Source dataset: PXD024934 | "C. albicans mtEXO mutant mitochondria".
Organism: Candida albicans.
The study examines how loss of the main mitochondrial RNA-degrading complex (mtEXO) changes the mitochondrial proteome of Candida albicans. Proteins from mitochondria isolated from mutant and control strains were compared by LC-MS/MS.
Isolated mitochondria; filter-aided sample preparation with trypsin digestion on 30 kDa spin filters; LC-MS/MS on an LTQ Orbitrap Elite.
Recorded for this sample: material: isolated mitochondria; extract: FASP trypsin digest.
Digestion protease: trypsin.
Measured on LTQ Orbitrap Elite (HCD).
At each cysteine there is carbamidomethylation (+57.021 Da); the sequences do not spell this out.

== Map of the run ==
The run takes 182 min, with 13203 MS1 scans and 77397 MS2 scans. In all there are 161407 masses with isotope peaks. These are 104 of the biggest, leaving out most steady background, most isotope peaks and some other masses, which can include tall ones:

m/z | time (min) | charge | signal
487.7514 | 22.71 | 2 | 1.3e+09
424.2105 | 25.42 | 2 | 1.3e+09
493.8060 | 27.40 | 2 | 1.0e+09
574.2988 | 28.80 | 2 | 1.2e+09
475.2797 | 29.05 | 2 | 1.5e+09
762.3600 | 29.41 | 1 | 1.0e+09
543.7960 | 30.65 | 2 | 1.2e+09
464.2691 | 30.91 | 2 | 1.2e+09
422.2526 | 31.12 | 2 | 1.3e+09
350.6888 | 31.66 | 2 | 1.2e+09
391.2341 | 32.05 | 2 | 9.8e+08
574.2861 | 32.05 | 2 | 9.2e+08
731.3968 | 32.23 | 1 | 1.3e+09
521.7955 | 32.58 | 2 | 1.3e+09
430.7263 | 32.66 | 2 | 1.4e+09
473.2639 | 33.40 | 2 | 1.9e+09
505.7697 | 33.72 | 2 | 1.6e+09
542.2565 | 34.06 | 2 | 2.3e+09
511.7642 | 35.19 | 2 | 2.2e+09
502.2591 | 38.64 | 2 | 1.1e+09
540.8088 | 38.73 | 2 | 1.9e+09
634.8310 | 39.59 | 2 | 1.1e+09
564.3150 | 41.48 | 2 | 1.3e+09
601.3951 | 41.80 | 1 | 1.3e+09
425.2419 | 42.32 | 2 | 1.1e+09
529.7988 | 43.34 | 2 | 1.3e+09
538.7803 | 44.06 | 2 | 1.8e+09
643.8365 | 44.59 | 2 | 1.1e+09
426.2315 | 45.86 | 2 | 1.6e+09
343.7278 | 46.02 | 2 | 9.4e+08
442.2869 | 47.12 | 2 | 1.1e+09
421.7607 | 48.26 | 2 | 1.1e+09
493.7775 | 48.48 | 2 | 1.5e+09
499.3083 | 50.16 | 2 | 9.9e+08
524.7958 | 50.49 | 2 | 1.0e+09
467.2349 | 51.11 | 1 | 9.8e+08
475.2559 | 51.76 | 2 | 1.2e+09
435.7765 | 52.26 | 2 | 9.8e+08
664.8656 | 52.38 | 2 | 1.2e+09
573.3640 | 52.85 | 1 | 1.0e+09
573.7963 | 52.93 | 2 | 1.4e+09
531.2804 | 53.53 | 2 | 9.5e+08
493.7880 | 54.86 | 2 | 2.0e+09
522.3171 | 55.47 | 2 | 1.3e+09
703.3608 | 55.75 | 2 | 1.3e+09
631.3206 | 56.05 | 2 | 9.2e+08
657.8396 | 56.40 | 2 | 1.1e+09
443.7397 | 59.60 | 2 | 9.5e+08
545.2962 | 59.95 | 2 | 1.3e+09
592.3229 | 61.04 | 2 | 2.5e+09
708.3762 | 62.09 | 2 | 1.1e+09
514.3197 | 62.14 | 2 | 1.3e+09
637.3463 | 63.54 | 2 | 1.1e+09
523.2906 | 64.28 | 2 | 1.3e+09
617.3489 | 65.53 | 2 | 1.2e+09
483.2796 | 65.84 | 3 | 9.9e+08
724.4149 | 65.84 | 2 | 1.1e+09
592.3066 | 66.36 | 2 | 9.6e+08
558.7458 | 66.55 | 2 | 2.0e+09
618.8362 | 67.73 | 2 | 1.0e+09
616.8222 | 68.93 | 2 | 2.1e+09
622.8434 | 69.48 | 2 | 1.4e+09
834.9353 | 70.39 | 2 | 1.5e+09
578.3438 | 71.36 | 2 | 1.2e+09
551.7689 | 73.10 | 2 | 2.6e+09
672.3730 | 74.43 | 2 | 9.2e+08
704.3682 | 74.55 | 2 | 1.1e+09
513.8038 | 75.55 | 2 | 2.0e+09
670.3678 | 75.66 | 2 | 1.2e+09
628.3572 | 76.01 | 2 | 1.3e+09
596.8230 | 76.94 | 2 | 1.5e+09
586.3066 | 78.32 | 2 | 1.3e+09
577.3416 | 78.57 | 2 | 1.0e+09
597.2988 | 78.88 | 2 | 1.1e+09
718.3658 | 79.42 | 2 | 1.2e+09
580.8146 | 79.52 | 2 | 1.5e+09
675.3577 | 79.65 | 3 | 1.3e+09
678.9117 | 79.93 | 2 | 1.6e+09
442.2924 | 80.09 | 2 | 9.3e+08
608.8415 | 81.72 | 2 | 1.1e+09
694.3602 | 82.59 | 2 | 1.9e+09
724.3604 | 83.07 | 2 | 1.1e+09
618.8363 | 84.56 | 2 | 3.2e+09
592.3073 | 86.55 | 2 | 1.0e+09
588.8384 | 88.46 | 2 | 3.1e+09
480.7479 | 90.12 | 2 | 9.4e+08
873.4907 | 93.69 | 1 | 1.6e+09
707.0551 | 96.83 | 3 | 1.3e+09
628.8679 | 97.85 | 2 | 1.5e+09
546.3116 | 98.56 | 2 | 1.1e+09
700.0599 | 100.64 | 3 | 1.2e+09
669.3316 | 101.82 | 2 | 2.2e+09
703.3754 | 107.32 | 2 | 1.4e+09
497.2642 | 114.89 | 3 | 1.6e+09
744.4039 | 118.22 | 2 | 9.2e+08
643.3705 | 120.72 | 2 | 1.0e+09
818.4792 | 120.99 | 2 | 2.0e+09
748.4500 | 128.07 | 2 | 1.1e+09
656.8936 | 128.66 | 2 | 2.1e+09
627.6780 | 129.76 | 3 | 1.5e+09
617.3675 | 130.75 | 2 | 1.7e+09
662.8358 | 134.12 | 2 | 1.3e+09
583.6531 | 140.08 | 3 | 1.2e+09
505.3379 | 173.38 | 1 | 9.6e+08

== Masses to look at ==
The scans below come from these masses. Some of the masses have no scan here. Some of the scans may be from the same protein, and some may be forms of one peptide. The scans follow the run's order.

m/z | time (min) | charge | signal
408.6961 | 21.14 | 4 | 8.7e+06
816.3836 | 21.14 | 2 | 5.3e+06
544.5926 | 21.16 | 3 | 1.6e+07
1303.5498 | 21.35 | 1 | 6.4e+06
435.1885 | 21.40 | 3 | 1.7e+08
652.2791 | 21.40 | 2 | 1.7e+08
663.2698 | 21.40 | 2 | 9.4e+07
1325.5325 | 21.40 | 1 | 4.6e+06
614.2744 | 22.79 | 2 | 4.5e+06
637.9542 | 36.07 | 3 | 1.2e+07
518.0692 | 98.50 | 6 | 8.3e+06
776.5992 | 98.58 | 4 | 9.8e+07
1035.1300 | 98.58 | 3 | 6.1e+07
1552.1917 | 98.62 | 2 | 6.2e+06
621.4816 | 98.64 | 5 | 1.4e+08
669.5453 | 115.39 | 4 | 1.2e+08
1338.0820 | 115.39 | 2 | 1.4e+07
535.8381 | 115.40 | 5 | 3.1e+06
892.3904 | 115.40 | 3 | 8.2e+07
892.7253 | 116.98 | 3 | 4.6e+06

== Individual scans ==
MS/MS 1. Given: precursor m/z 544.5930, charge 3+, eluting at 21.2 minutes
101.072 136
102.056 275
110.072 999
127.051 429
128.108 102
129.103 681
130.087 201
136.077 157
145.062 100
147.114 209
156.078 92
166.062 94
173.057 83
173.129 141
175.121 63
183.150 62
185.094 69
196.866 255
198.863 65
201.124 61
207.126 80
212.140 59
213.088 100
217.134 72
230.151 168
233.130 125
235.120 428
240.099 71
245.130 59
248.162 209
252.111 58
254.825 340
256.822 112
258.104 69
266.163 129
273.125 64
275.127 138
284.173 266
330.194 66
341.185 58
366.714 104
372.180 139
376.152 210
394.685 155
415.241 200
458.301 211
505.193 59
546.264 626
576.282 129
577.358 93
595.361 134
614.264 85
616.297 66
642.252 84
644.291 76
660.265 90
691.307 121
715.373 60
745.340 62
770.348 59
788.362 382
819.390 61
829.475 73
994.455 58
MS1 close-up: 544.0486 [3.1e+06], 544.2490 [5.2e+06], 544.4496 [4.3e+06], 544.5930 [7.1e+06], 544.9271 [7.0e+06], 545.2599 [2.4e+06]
Candidates:
1. VTKEQEEPDYEHK - 99%
From: Cytochrome b-c1 complex subunit 6, mitochondrial (QCR6, A0A1D8PJT8)
Fragment matches: 147.114 [y1], 284.173 [y2], 576.282 [y4], 691.307 [y5], 788.362 [y6], 394.685 [y6++], 201.124 [b2], 715.373 [b6], 129.103 [y1-H2O], 130.087 [y1-NH3], 266.163 [y2-H2O], 770.348 [y6-H2O], 173.129 [a2], 376.152 [internal-PDY], 505.193 [internal-EPDY], 642.252 [internal-PDYEH], 101.072 [immonium Q], 102.056 [immonium E], 110.072 [immonium H], 136.077 [immonium Y]

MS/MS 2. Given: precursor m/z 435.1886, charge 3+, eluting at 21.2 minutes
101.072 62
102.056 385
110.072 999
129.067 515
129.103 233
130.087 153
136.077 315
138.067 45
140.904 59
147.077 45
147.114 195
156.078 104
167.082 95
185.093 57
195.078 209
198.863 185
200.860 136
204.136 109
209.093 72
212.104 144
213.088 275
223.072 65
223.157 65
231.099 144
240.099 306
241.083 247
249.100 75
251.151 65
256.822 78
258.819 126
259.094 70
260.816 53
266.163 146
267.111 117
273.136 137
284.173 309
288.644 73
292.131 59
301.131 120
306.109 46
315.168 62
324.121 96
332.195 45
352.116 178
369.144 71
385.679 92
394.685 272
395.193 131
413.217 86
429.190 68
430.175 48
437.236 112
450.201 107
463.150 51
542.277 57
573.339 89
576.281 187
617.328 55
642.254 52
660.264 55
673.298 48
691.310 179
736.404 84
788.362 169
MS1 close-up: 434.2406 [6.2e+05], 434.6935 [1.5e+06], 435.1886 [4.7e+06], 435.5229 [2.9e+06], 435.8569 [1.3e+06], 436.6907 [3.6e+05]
Compared with scan 1, this peptide measures about 328.21 Da lighter. Shared peaks include scan 1's y1, y2, y4, y5, y6 and y6++.
Candidates:
1. EQEEPDYEHK - 99%
From: Cytochrome b-c1 complex subunit 6, mitochondrial (QCR6, A0A1D8PJT8)
Fragment matches: 147.114 [y1], 284.173 [y2], 413.217 [y3], 576.281 [y4], 288.644 [y4++], 691.310 [y5], 788.362 [y6], 394.685 [y6++], 129.103 [y1-H2O], 130.087 [y1-NH3], 266.163 [y2-H2O], 673.298 [y5-H2O], 385.679 [y6-H2O++], 450.201 [y7-H2O++], 240.099 [b2-H2O], 241.083 [b2-NH3], 369.144 [b3-H2O], 102.056 [a1], 185.093 [internal-PD-CO], 213.088 [internal-PD], 231.099 [internal-EE-CO], 249.100 [internal-EH-H2O], 259.094 [internal-EE], 267.111 [internal-EH], 430.175 [internal-YEH], 642.254 [internal-PDYEH], 101.072 [immonium Q], 110.072 [immonium H], 136.077 [immonium Y]

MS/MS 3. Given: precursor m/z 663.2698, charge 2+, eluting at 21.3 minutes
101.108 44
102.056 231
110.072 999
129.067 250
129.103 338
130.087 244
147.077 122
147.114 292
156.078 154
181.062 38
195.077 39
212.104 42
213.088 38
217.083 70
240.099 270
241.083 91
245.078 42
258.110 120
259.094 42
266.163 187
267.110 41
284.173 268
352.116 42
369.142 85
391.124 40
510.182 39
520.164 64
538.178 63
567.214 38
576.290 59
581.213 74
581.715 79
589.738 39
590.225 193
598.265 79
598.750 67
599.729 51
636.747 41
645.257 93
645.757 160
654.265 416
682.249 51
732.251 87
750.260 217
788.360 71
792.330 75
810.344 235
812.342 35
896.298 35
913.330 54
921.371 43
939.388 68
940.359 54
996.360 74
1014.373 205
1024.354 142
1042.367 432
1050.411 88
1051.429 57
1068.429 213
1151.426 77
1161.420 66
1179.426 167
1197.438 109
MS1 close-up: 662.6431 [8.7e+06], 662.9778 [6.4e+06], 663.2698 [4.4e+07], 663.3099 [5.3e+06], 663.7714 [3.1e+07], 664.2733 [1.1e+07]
Compared with scan 2, this peptide measures about 21.98 Da heavier. Recurring here: scan 2's y1, y2 and y6.
Candidates:
1. EQEEPDYEHK with a sodium ion in place of a proton (+21.982 Da) (unlocalised) - 90%
From: Cytochrome b-c1 complex subunit 6, mitochondrial (QCR6, A0A1D8PJT8)
Fragment matches: 147.114 [y1], 284.173 [y2], 788.360 [y6], 939.388 [y7], 1068.429 [y8], 598.750 [y9++], 258.110 [b2], 538.178 [b4], 750.260 [b6], 913.330 [b7], 1042.367 [b8], 1179.426 [b9], 129.103 [y1-H2O], 130.087 [y1-NH3], 266.163 [y2-H2O], 921.371 [y7-H2O], 1050.411 [y8-H2O], 589.738 [y9-H2O++], 240.099 [b2-H2O], 241.083 [b2-NH3], 369.142 [b3-H2O], 520.164 [b4-H2O], 732.251 [b6-H2O], 896.298 [b7-NH3], 1024.354 [b8-H2O], 1161.420 [b9-H2O], 581.213 [b9-H2O++], 102.056 [a1], 510.182 [a4], 1014.373 [a8], 1151.426 [a9], 654.265 [parent-H2O++], 213.088 [internal-PD], 267.110 [internal-EH], 101.108 [immonium K], 110.072 [immonium H], 581.715 [b9-H2O++ isotope]

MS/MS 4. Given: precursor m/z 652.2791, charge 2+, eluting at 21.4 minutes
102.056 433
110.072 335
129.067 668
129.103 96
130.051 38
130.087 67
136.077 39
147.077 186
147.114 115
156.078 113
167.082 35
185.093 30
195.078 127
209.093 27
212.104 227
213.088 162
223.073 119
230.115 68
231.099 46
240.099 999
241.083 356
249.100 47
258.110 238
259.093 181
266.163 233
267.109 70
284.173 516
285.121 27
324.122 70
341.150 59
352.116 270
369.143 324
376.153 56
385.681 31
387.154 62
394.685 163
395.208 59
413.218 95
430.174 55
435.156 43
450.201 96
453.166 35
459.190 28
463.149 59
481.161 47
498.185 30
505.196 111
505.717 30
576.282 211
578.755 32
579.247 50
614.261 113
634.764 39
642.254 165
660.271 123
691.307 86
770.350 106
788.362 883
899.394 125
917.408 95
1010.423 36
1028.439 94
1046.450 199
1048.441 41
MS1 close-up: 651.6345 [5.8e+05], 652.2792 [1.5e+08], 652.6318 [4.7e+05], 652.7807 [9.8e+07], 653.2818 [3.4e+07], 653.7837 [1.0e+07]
Same neutral mass as scan 2, in a different charge state and at about the same time. The peaks in common include scan 2's y1, y2, y3, y4, y5, y6 and y6++.
Candidates:
1. EQEEPDYEHK - 99%
From: Cytochrome b-c1 complex subunit 6, mitochondrial (QCR6, A0A1D8PJT8)
Fragment matches: 147.114 [y1], 284.173 [y2], 413.218 [y3], 576.282 [y4], 691.307 [y5], 788.362 [y6], 394.685 [y6++], 917.408 [y7], 1046.450 [y8], 258.110 [b2], 387.154 [b3], 129.103 [y1-H2O], 130.087 [y1-NH3], 266.163 [y2-H2O], 395.208 [y3-H2O], 770.350 [y6-H2O], 385.681 [y6-H2O++], 899.394 [y7-H2O], 450.201 [y7-H2O++], 1028.439 [y8-H2O], 578.755 [y9-H2O++], 579.247 [y9-NH3++], 240.099 [b2-H2O], 241.083 [b2-NH3], 369.143 [b3-H2O], 498.185 [b4-H2O], 102.056 [a1], 230.115 [a2], 185.093 [internal-PD-CO], 213.088 [internal-PD], 231.099 [internal-EE-CO], 249.100 [internal-EH-H2O], 259.093 [internal-EE], 267.109 [internal-EH], 376.153 [internal-PDY], 430.174 [internal-YEH], 505.196 [internal-EPDY], 642.254 [internal-PDYEH], 110.072 [immonium H], 136.077 [immonium Y]

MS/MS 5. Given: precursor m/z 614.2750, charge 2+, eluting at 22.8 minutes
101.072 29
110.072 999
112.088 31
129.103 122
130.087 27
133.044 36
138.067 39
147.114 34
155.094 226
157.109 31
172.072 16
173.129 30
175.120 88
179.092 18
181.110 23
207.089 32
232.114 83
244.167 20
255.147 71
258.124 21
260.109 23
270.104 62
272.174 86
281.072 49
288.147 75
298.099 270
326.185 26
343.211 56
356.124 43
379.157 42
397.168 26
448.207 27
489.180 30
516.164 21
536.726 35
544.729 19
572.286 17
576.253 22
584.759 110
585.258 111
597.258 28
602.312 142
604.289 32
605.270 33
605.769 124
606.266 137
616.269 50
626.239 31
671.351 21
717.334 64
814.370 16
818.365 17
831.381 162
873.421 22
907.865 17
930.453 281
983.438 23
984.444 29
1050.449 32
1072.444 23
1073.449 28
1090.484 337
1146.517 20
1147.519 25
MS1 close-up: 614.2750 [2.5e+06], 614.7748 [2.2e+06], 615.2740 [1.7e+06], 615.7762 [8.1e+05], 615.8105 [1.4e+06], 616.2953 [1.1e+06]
Candidates:
1. HCVNDCVAPR - 99%
From: Cytochrome b-c1 complex subunit 6, mitochondrial (QCR6, A0A1D8PJT8)
Fragment matches: 175.120 [y1], 272.174 [y2], 343.211 [y3], 602.312 [y5], 717.334 [y6], 831.381 [y7], 930.453 [y8], 1090.484 [y9], 298.099 [b2], 397.168 [b3], 626.239 [b5], 157.109 [y1-H2O], 255.147 [y2-NH3], 326.185 [y3-NH3], 1073.449 [y9-NH3], 379.157 [b3-H2O], 270.104 [a2], 605.270 [parent-H2O++], 232.114 [internal-CV-CO], 260.109 [internal-CV], 489.180 [internal-CVND], 110.072 [immonium H], 112.088 [immonium R-NH3], 133.044 [immonium C(cam)]

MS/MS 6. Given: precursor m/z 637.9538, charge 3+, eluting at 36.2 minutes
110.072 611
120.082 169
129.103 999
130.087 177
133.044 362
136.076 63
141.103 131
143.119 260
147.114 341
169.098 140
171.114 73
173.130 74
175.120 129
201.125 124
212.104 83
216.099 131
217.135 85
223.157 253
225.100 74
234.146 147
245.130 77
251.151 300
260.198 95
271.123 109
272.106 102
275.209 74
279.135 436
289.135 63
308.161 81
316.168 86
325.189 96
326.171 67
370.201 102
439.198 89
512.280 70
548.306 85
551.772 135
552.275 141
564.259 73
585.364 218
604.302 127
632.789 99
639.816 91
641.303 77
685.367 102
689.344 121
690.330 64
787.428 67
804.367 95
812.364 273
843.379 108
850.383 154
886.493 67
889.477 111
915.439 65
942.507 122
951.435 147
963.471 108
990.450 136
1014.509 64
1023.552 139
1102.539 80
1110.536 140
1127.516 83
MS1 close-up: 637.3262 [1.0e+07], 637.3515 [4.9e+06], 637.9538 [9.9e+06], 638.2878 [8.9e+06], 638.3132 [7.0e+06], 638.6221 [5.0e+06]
Candidates:
1. CKPFDHHFHECIER - 90%
From: Cytochrome b-c1 complex subunit 6, mitochondrial (QCR6, A0A1D8PJT8)
Fragment matches: 175.120 [y1], 843.379 [y6], 990.450 [y7], 1127.516 [y8], 564.259 [y8++], 632.789 [y9++], 812.364 [y12++], 289.135 [b2], 271.123 [b2-H2O], 272.106 [b2-NH3], 133.044 [a1], 110.072 [immonium H], 120.082 [immonium F]

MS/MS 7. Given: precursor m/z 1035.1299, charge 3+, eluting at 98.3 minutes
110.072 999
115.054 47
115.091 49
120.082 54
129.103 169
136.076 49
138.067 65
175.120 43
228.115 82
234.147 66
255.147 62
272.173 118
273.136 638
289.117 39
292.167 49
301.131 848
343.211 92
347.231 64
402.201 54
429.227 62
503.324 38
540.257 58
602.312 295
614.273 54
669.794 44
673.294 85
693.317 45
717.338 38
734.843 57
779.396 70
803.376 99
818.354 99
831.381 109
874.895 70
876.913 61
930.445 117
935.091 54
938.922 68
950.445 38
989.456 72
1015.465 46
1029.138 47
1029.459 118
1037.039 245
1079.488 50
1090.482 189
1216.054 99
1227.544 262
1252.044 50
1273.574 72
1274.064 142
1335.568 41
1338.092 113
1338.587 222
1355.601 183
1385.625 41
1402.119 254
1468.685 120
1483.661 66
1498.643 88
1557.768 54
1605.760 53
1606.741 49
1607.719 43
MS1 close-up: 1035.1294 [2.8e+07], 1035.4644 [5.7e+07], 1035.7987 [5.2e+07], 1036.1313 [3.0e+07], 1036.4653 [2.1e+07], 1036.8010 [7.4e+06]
Compared with scan 5, the neutral mass is about 1875.83 Da heavier. The peaks in common include scan 5's y1, y2, y3, y5, y6, y7, y8 and y9.
Candidates:
1. HYKEDCIEEFFHLQHCVNDCVAPR - 99%
From: Cytochrome b-c1 complex subunit 6, mitochondrial (QCR6, A0A1D8PJT8)
Fragment matches: 175.120 [y1], 272.173 [y2], 343.211 [y3], 602.312 [y5], 717.338 [y6], 831.381 [y7], 930.445 [y8], 1090.482 [y9], 1227.544 [y10], 614.273 [y10++], 1355.601 [y11], 1468.685 [y12], 734.843 [y12++], 803.376 [y13++], 876.913 [y14++], 950.445 [y15++], 1079.488 [y17++], 1216.054 [y19++], 1338.092 [y21++], 1402.119 [y22++], 935.091 [y22+++], 1483.661 [y23++], 301.131 [b2], 429.227 [b3], 673.294 [b5], 1498.643 [b11], 818.354 [b12++], 874.895 [b13++], 938.922 [b14++], 255.147 [y2-NH3], 1338.587 [y11-NH3], 669.794 [y11-NH3++], 540.257 [b4-H2O], 273.136 [a2], 1029.459 [parent-NH3+++], 292.167 [internal-YK], 110.072 [immonium H], 120.082 [immonium F], 136.076 [immonium Y]

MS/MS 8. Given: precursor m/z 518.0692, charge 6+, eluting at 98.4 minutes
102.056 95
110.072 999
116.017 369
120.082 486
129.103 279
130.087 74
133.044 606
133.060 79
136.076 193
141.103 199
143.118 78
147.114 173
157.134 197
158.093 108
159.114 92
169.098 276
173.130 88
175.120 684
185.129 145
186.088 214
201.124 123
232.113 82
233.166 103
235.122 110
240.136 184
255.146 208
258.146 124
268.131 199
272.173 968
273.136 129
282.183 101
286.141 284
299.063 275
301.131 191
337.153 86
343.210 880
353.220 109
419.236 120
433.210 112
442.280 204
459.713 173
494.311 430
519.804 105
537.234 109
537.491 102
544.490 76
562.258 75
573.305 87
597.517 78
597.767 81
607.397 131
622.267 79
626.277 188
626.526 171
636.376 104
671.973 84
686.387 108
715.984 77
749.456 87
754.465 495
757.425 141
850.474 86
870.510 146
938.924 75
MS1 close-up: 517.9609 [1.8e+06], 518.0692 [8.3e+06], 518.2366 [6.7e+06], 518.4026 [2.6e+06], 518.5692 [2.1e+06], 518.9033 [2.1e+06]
Same neutral mass as scan 7, at another charge and at about the same time. Recurring here: that scan's b2, b14++, y1, y2 and y3.
Candidates:
1. HYKEDCIEEFFHLQHCVNDCVAPR - 90%
From: Cytochrome b-c1 complex subunit 6, mitochondrial (QCR6, A0A1D8PJT8)
Fragment matches: 175.120 [y1], 272.173 [y2], 343.210 [y3], 442.280 [y4], 301.131 [b2], 337.153 [b5++], 938.924 [b14++], 671.973 [b15+++], 158.093 [y1-NH3], 255.146 [y2-NH3], 537.234 [y9-NH3++], 273.136 [a2], 141.103 [internal-AP-CO], 169.098 [internal-AP], 240.136 [internal-KE-H2O], 258.146 [internal-KE], 102.056 [immonium E], 110.072 [immonium H], 120.082 [immonium F], 133.044 [immonium C(cam)], 136.076 [immonium Y]

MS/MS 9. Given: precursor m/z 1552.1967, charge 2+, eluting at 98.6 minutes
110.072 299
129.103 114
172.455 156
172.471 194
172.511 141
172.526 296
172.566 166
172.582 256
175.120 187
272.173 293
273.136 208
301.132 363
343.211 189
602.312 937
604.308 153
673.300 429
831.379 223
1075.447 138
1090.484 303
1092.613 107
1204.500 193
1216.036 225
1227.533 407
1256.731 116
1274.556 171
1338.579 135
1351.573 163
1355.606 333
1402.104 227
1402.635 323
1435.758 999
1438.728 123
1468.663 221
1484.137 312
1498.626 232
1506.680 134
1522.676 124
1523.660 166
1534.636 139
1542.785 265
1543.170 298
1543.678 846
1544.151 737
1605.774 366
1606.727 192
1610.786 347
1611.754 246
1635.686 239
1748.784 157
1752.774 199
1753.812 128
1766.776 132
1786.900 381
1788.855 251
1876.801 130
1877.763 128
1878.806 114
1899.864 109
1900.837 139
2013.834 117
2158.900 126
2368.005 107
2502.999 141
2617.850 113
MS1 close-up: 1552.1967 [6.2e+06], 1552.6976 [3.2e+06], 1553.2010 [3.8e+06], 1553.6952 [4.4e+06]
The same neutral mass as scan 8, in a different charge state and at about the same time. Shared peaks include that scan's b2, y1, y2 and y3.
Candidates:
1. HYKEDCIEEFFHLQHCVNDCVAPR - 99%
From: Cytochrome b-c1 complex subunit 6, mitochondrial (QCR6, A0A1D8PJT8)
Fragment matches: 175.120 [y1], 272.173 [y2], 343.211 [y3], 602.312 [y5], 831.379 [y7], 1090.484 [y9], 1227.533 [y10], 1355.606 [y11], 1468.663 [y12], 1752.774 [y14], 1899.864 [y15], 1216.036 [y19++], 1402.104 [y22++], 301.132 [b2], 673.300 [b5], 1075.447 [b8], 1204.500 [b9], 1351.573 [b10], 1498.626 [b11], 1635.686 [b12], 1748.784 [b13], 1876.801 [b14], 1338.579 [y11-NH3], 273.136 [a2], 1543.170 [parent-H2O++], 1543.678 [parent-NH3++], 110.072 [immonium H]

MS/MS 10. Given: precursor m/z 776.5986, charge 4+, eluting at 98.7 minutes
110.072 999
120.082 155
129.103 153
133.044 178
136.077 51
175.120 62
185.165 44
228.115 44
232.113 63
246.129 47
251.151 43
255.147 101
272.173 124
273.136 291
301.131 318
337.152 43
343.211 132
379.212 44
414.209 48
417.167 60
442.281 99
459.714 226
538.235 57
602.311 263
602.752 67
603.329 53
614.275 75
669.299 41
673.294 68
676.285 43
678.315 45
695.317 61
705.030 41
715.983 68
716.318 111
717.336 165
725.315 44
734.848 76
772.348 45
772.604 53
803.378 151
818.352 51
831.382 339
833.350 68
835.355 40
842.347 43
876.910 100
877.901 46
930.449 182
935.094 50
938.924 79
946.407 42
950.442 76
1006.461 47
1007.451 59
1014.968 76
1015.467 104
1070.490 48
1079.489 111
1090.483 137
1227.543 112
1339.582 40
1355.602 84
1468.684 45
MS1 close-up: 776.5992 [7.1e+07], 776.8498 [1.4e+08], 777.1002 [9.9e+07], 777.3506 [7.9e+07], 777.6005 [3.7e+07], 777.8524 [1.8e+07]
Same neutral mass as scan 7, at another charge and at about the same time. Shared peaks include scan 7's y11, y12, y12++, y13++, y14++, y15++, y17++ and y22+++.
Candidates:
1. HYKEDCIEEFFHLQHCVNDCVAPR - 99%
From: Cytochrome b-c1 complex subunit 6, mitochondrial (QCR6, A0A1D8PJT8)
Fragment matches: 175.120 [y1], 272.173 [y2], 343.211 [y3], 442.281 [y4], 602.311 [y5], 717.336 [y6], 831.382 [y7], 930.449 [y8], 1090.483 [y9], 1227.543 [y10], 614.275 [y10++], 1355.602 [y11], 1468.684 [y12], 734.848 [y12++], 803.378 [y13++], 876.910 [y14++], 950.442 [y15++], 1014.968 [y16++], 1079.489 [y17++], 935.094 [y22+++], 301.131 [b2], 673.294 [b5], 337.152 [b5++], 417.167 [b6++], 946.407 [b7], 538.235 [b8++], 602.752 [b9++], 676.285 [b10++], 818.352 [b12++], 938.924 [b14++], 1007.451 [b15++], 725.315 [b16+++], 255.147 [y2-NH3], 669.299 [y11-H2O++], 1006.461 [y16-NH3++], 1070.490 [y17-H2O++], 273.136 [a2], 772.348 [parent-NH3++++], 251.151 [internal-HL], 379.212 [internal-HLQ], 110.072 [immonium H], 120.082 [immonium F], 133.044 [immonium C(cam)], 136.077 [immonium Y], 772.604 [parent-NH3++++ isotope], 1015.467 [y16++ isotope]

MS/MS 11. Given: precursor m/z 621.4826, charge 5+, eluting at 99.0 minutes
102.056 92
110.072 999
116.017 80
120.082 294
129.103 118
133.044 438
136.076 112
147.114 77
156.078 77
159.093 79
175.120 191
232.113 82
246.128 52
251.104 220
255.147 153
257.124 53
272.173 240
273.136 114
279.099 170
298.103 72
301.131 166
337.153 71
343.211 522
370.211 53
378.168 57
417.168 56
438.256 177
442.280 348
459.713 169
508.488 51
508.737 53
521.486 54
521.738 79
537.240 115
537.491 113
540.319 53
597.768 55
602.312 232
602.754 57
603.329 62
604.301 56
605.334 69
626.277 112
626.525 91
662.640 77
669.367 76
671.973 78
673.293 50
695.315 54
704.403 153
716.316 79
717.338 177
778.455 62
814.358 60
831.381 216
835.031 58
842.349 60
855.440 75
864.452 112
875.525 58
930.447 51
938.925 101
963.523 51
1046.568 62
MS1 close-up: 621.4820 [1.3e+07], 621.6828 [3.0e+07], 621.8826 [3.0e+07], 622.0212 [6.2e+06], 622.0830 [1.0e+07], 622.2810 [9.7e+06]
Same neutral mass as scan 9, in a different charge state and at about the same time. Recurring here: that scan's b2, b5, y1, y2, y3, y5 and y7.
Candidates:
1. HYKEDCIEEFFHLQHCVNDCVAPR - 99%
From: Cytochrome b-c1 complex subunit 6, mitochondrial (QCR6, A0A1D8PJT8)
Fragment matches: 175.120 [y1], 272.173 [y2], 343.211 [y3], 442.280 [y4], 602.312 [y5], 717.338 [y6], 831.381 [y7], 930.447 [y8], 301.131 [b2], 673.293 [b5], 337.153 [b5++], 417.168 [b6++], 602.754 [b9++], 938.925 [b14++], 671.973 [b15+++], 255.147 [y2-NH3], 814.358 [y7-NH3], 273.136 [a2], 102.056 [immonium E], 110.072 [immonium H], 120.082 [immonium F], 133.044 [immonium C(cam)], 136.076 [immonium Y]

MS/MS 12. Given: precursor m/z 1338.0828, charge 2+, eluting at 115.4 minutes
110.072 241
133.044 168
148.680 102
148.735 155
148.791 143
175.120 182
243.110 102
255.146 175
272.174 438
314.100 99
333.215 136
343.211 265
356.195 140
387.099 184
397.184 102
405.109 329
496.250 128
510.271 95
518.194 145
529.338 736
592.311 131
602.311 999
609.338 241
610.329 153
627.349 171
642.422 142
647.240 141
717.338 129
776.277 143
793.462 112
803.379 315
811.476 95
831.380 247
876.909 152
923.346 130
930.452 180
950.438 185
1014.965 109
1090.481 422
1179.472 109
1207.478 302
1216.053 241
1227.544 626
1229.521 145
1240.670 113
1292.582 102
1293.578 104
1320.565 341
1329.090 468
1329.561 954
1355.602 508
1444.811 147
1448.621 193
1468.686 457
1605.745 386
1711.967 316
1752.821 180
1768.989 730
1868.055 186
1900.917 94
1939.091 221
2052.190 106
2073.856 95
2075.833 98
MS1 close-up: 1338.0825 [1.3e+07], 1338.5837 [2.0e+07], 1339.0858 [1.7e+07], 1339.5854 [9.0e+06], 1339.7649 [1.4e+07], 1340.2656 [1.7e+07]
Relative to scan 10, the neutral mass is about 428.21 Da lighter. Shared peaks include scan 10's y9, y10, y11, y12, y13++, y14++, y15++ and y16++. Moved by the same mass: that scan's b7 to 518.194 (b4 here).
Candidates:
1. EDCIEEFFHLQHCVNDCVAPR - 99%
From: Cytochrome b-c1 complex subunit 6, mitochondrial (QCR6, A0A1D8PJT8)
Fragment matches: 175.120 [y1], 272.174 [y2], 343.211 [y3], 602.311 [y5], 717.338 [y6], 831.380 [y7], 930.452 [y8], 1090.481 [y9], 1227.544 [y10], 1355.602 [y11], 1468.686 [y12], 1605.745 [y13], 803.379 [y13++], 1752.821 [y14], 876.909 [y14++], 950.438 [y15++], 1014.965 [y16++], 1216.053 [y19++], 405.109 [b3], 518.194 [b4], 647.240 [b5], 776.277 [b6], 923.346 [b7], 1207.478 [b9], 1320.565 [b10], 1448.621 [b11], 2073.856 [b16], 255.146 [y2-NH3], 387.099 [b3-H2O], 1329.090 [parent-H2O++], 1329.561 [parent-NH3++], 110.072 [immonium H], 133.044 [immonium C(cam)]

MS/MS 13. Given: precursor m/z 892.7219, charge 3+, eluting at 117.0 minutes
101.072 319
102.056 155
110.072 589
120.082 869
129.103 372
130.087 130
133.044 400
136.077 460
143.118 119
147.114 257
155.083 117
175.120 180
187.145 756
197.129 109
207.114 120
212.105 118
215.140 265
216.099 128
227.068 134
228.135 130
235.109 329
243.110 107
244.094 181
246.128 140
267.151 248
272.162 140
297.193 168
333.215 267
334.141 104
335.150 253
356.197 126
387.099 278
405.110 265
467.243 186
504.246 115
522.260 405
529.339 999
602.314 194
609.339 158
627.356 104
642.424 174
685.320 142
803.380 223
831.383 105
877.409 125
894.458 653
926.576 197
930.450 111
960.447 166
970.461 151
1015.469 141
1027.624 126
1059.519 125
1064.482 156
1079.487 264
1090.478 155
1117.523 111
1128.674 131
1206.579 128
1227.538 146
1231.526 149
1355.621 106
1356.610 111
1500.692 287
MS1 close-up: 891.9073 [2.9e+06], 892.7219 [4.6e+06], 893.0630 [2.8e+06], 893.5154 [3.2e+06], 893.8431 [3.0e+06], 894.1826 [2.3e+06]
Candidates:
1. EDCIEEFFHLQHCVNDCVAPR isolated at M+1 - 98%
From: Cytochrome b-c1 complex subunit 6, mitochondrial (QCR6, A0A1D8PJT8)
Fragment matches: 175.120 [y1], 602.314 [y5], 831.383 [y7], 930.450 [y8], 1090.478 [y9], 1227.538 [y10], 1355.621 [y11], 803.380 [y13++], 1079.487 [y17++], 405.110 [b3], 227.068 [b2-H2O], 387.099 [b3-H2O], 102.056 [a1], 101.072 [immonium Q], 110.072 [immonium H], 120.082 [immonium F], 133.044 [immonium C(cam)]

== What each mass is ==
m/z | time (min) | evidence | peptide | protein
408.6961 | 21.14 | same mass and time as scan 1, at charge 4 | VTKEQEEPDYEHK | QCR6
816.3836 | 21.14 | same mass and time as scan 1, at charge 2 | VTKEQEEPDYEHK | QCR6
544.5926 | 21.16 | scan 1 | VTKEQEEPDYEHK | QCR6
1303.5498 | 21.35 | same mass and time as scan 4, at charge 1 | EQEEPDYEHK | QCR6
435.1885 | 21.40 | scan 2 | EQEEPDYEHK | QCR6
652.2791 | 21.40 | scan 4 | EQEEPDYEHK | QCR6
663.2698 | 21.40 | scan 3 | EQEEPDYEHK, carrying a sodium ion in place of a proton (+21.982 Da) at an undetermined site | QCR6
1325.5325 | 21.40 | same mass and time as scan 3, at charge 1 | EQEEPDYEHK and a sodium ion in place of a proton (+21.982 Da), position not fixed by the fragments | QCR6
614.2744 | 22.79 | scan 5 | HCVNDCVAPR | QCR6
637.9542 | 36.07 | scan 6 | CKPFDHHFHECIER | QCR6
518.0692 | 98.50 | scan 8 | HYKEDCIEEFFHLQHCVNDCVAPR | QCR6
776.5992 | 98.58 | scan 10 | HYKEDCIEEFFHLQHCVNDCVAPR | QCR6
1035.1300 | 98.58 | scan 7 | HYKEDCIEEFFHLQHCVNDCVAPR | QCR6
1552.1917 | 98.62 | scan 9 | HYKEDCIEEFFHLQHCVNDCVAPR | QCR6
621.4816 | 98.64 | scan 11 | HYKEDCIEEFFHLQHCVNDCVAPR | QCR6
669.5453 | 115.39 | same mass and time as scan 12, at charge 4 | EDCIEEFFHLQHCVNDCVAPR | QCR6
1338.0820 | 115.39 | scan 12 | EDCIEEFFHLQHCVNDCVAPR | QCR6
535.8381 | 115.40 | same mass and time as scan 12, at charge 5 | EDCIEEFFHLQHCVNDCVAPR | QCR6
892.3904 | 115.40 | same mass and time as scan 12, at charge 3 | EDCIEEFFHLQHCVNDCVAPR | QCR6
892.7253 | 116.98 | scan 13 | EDCIEEFFHLQHCVNDCVAPR isolated at M+1 | QCR6

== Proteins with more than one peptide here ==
- Scans 1, 2, 3, 4, 5, 6, 7, 8, 9, 10, 11, 12 and 13: 6 peptides of Cytochrome b-c1 complex subunit 6, mitochondrial (QCR6, A0A1D8PJT8). These scans cover residues 79-129 of its 135 residues.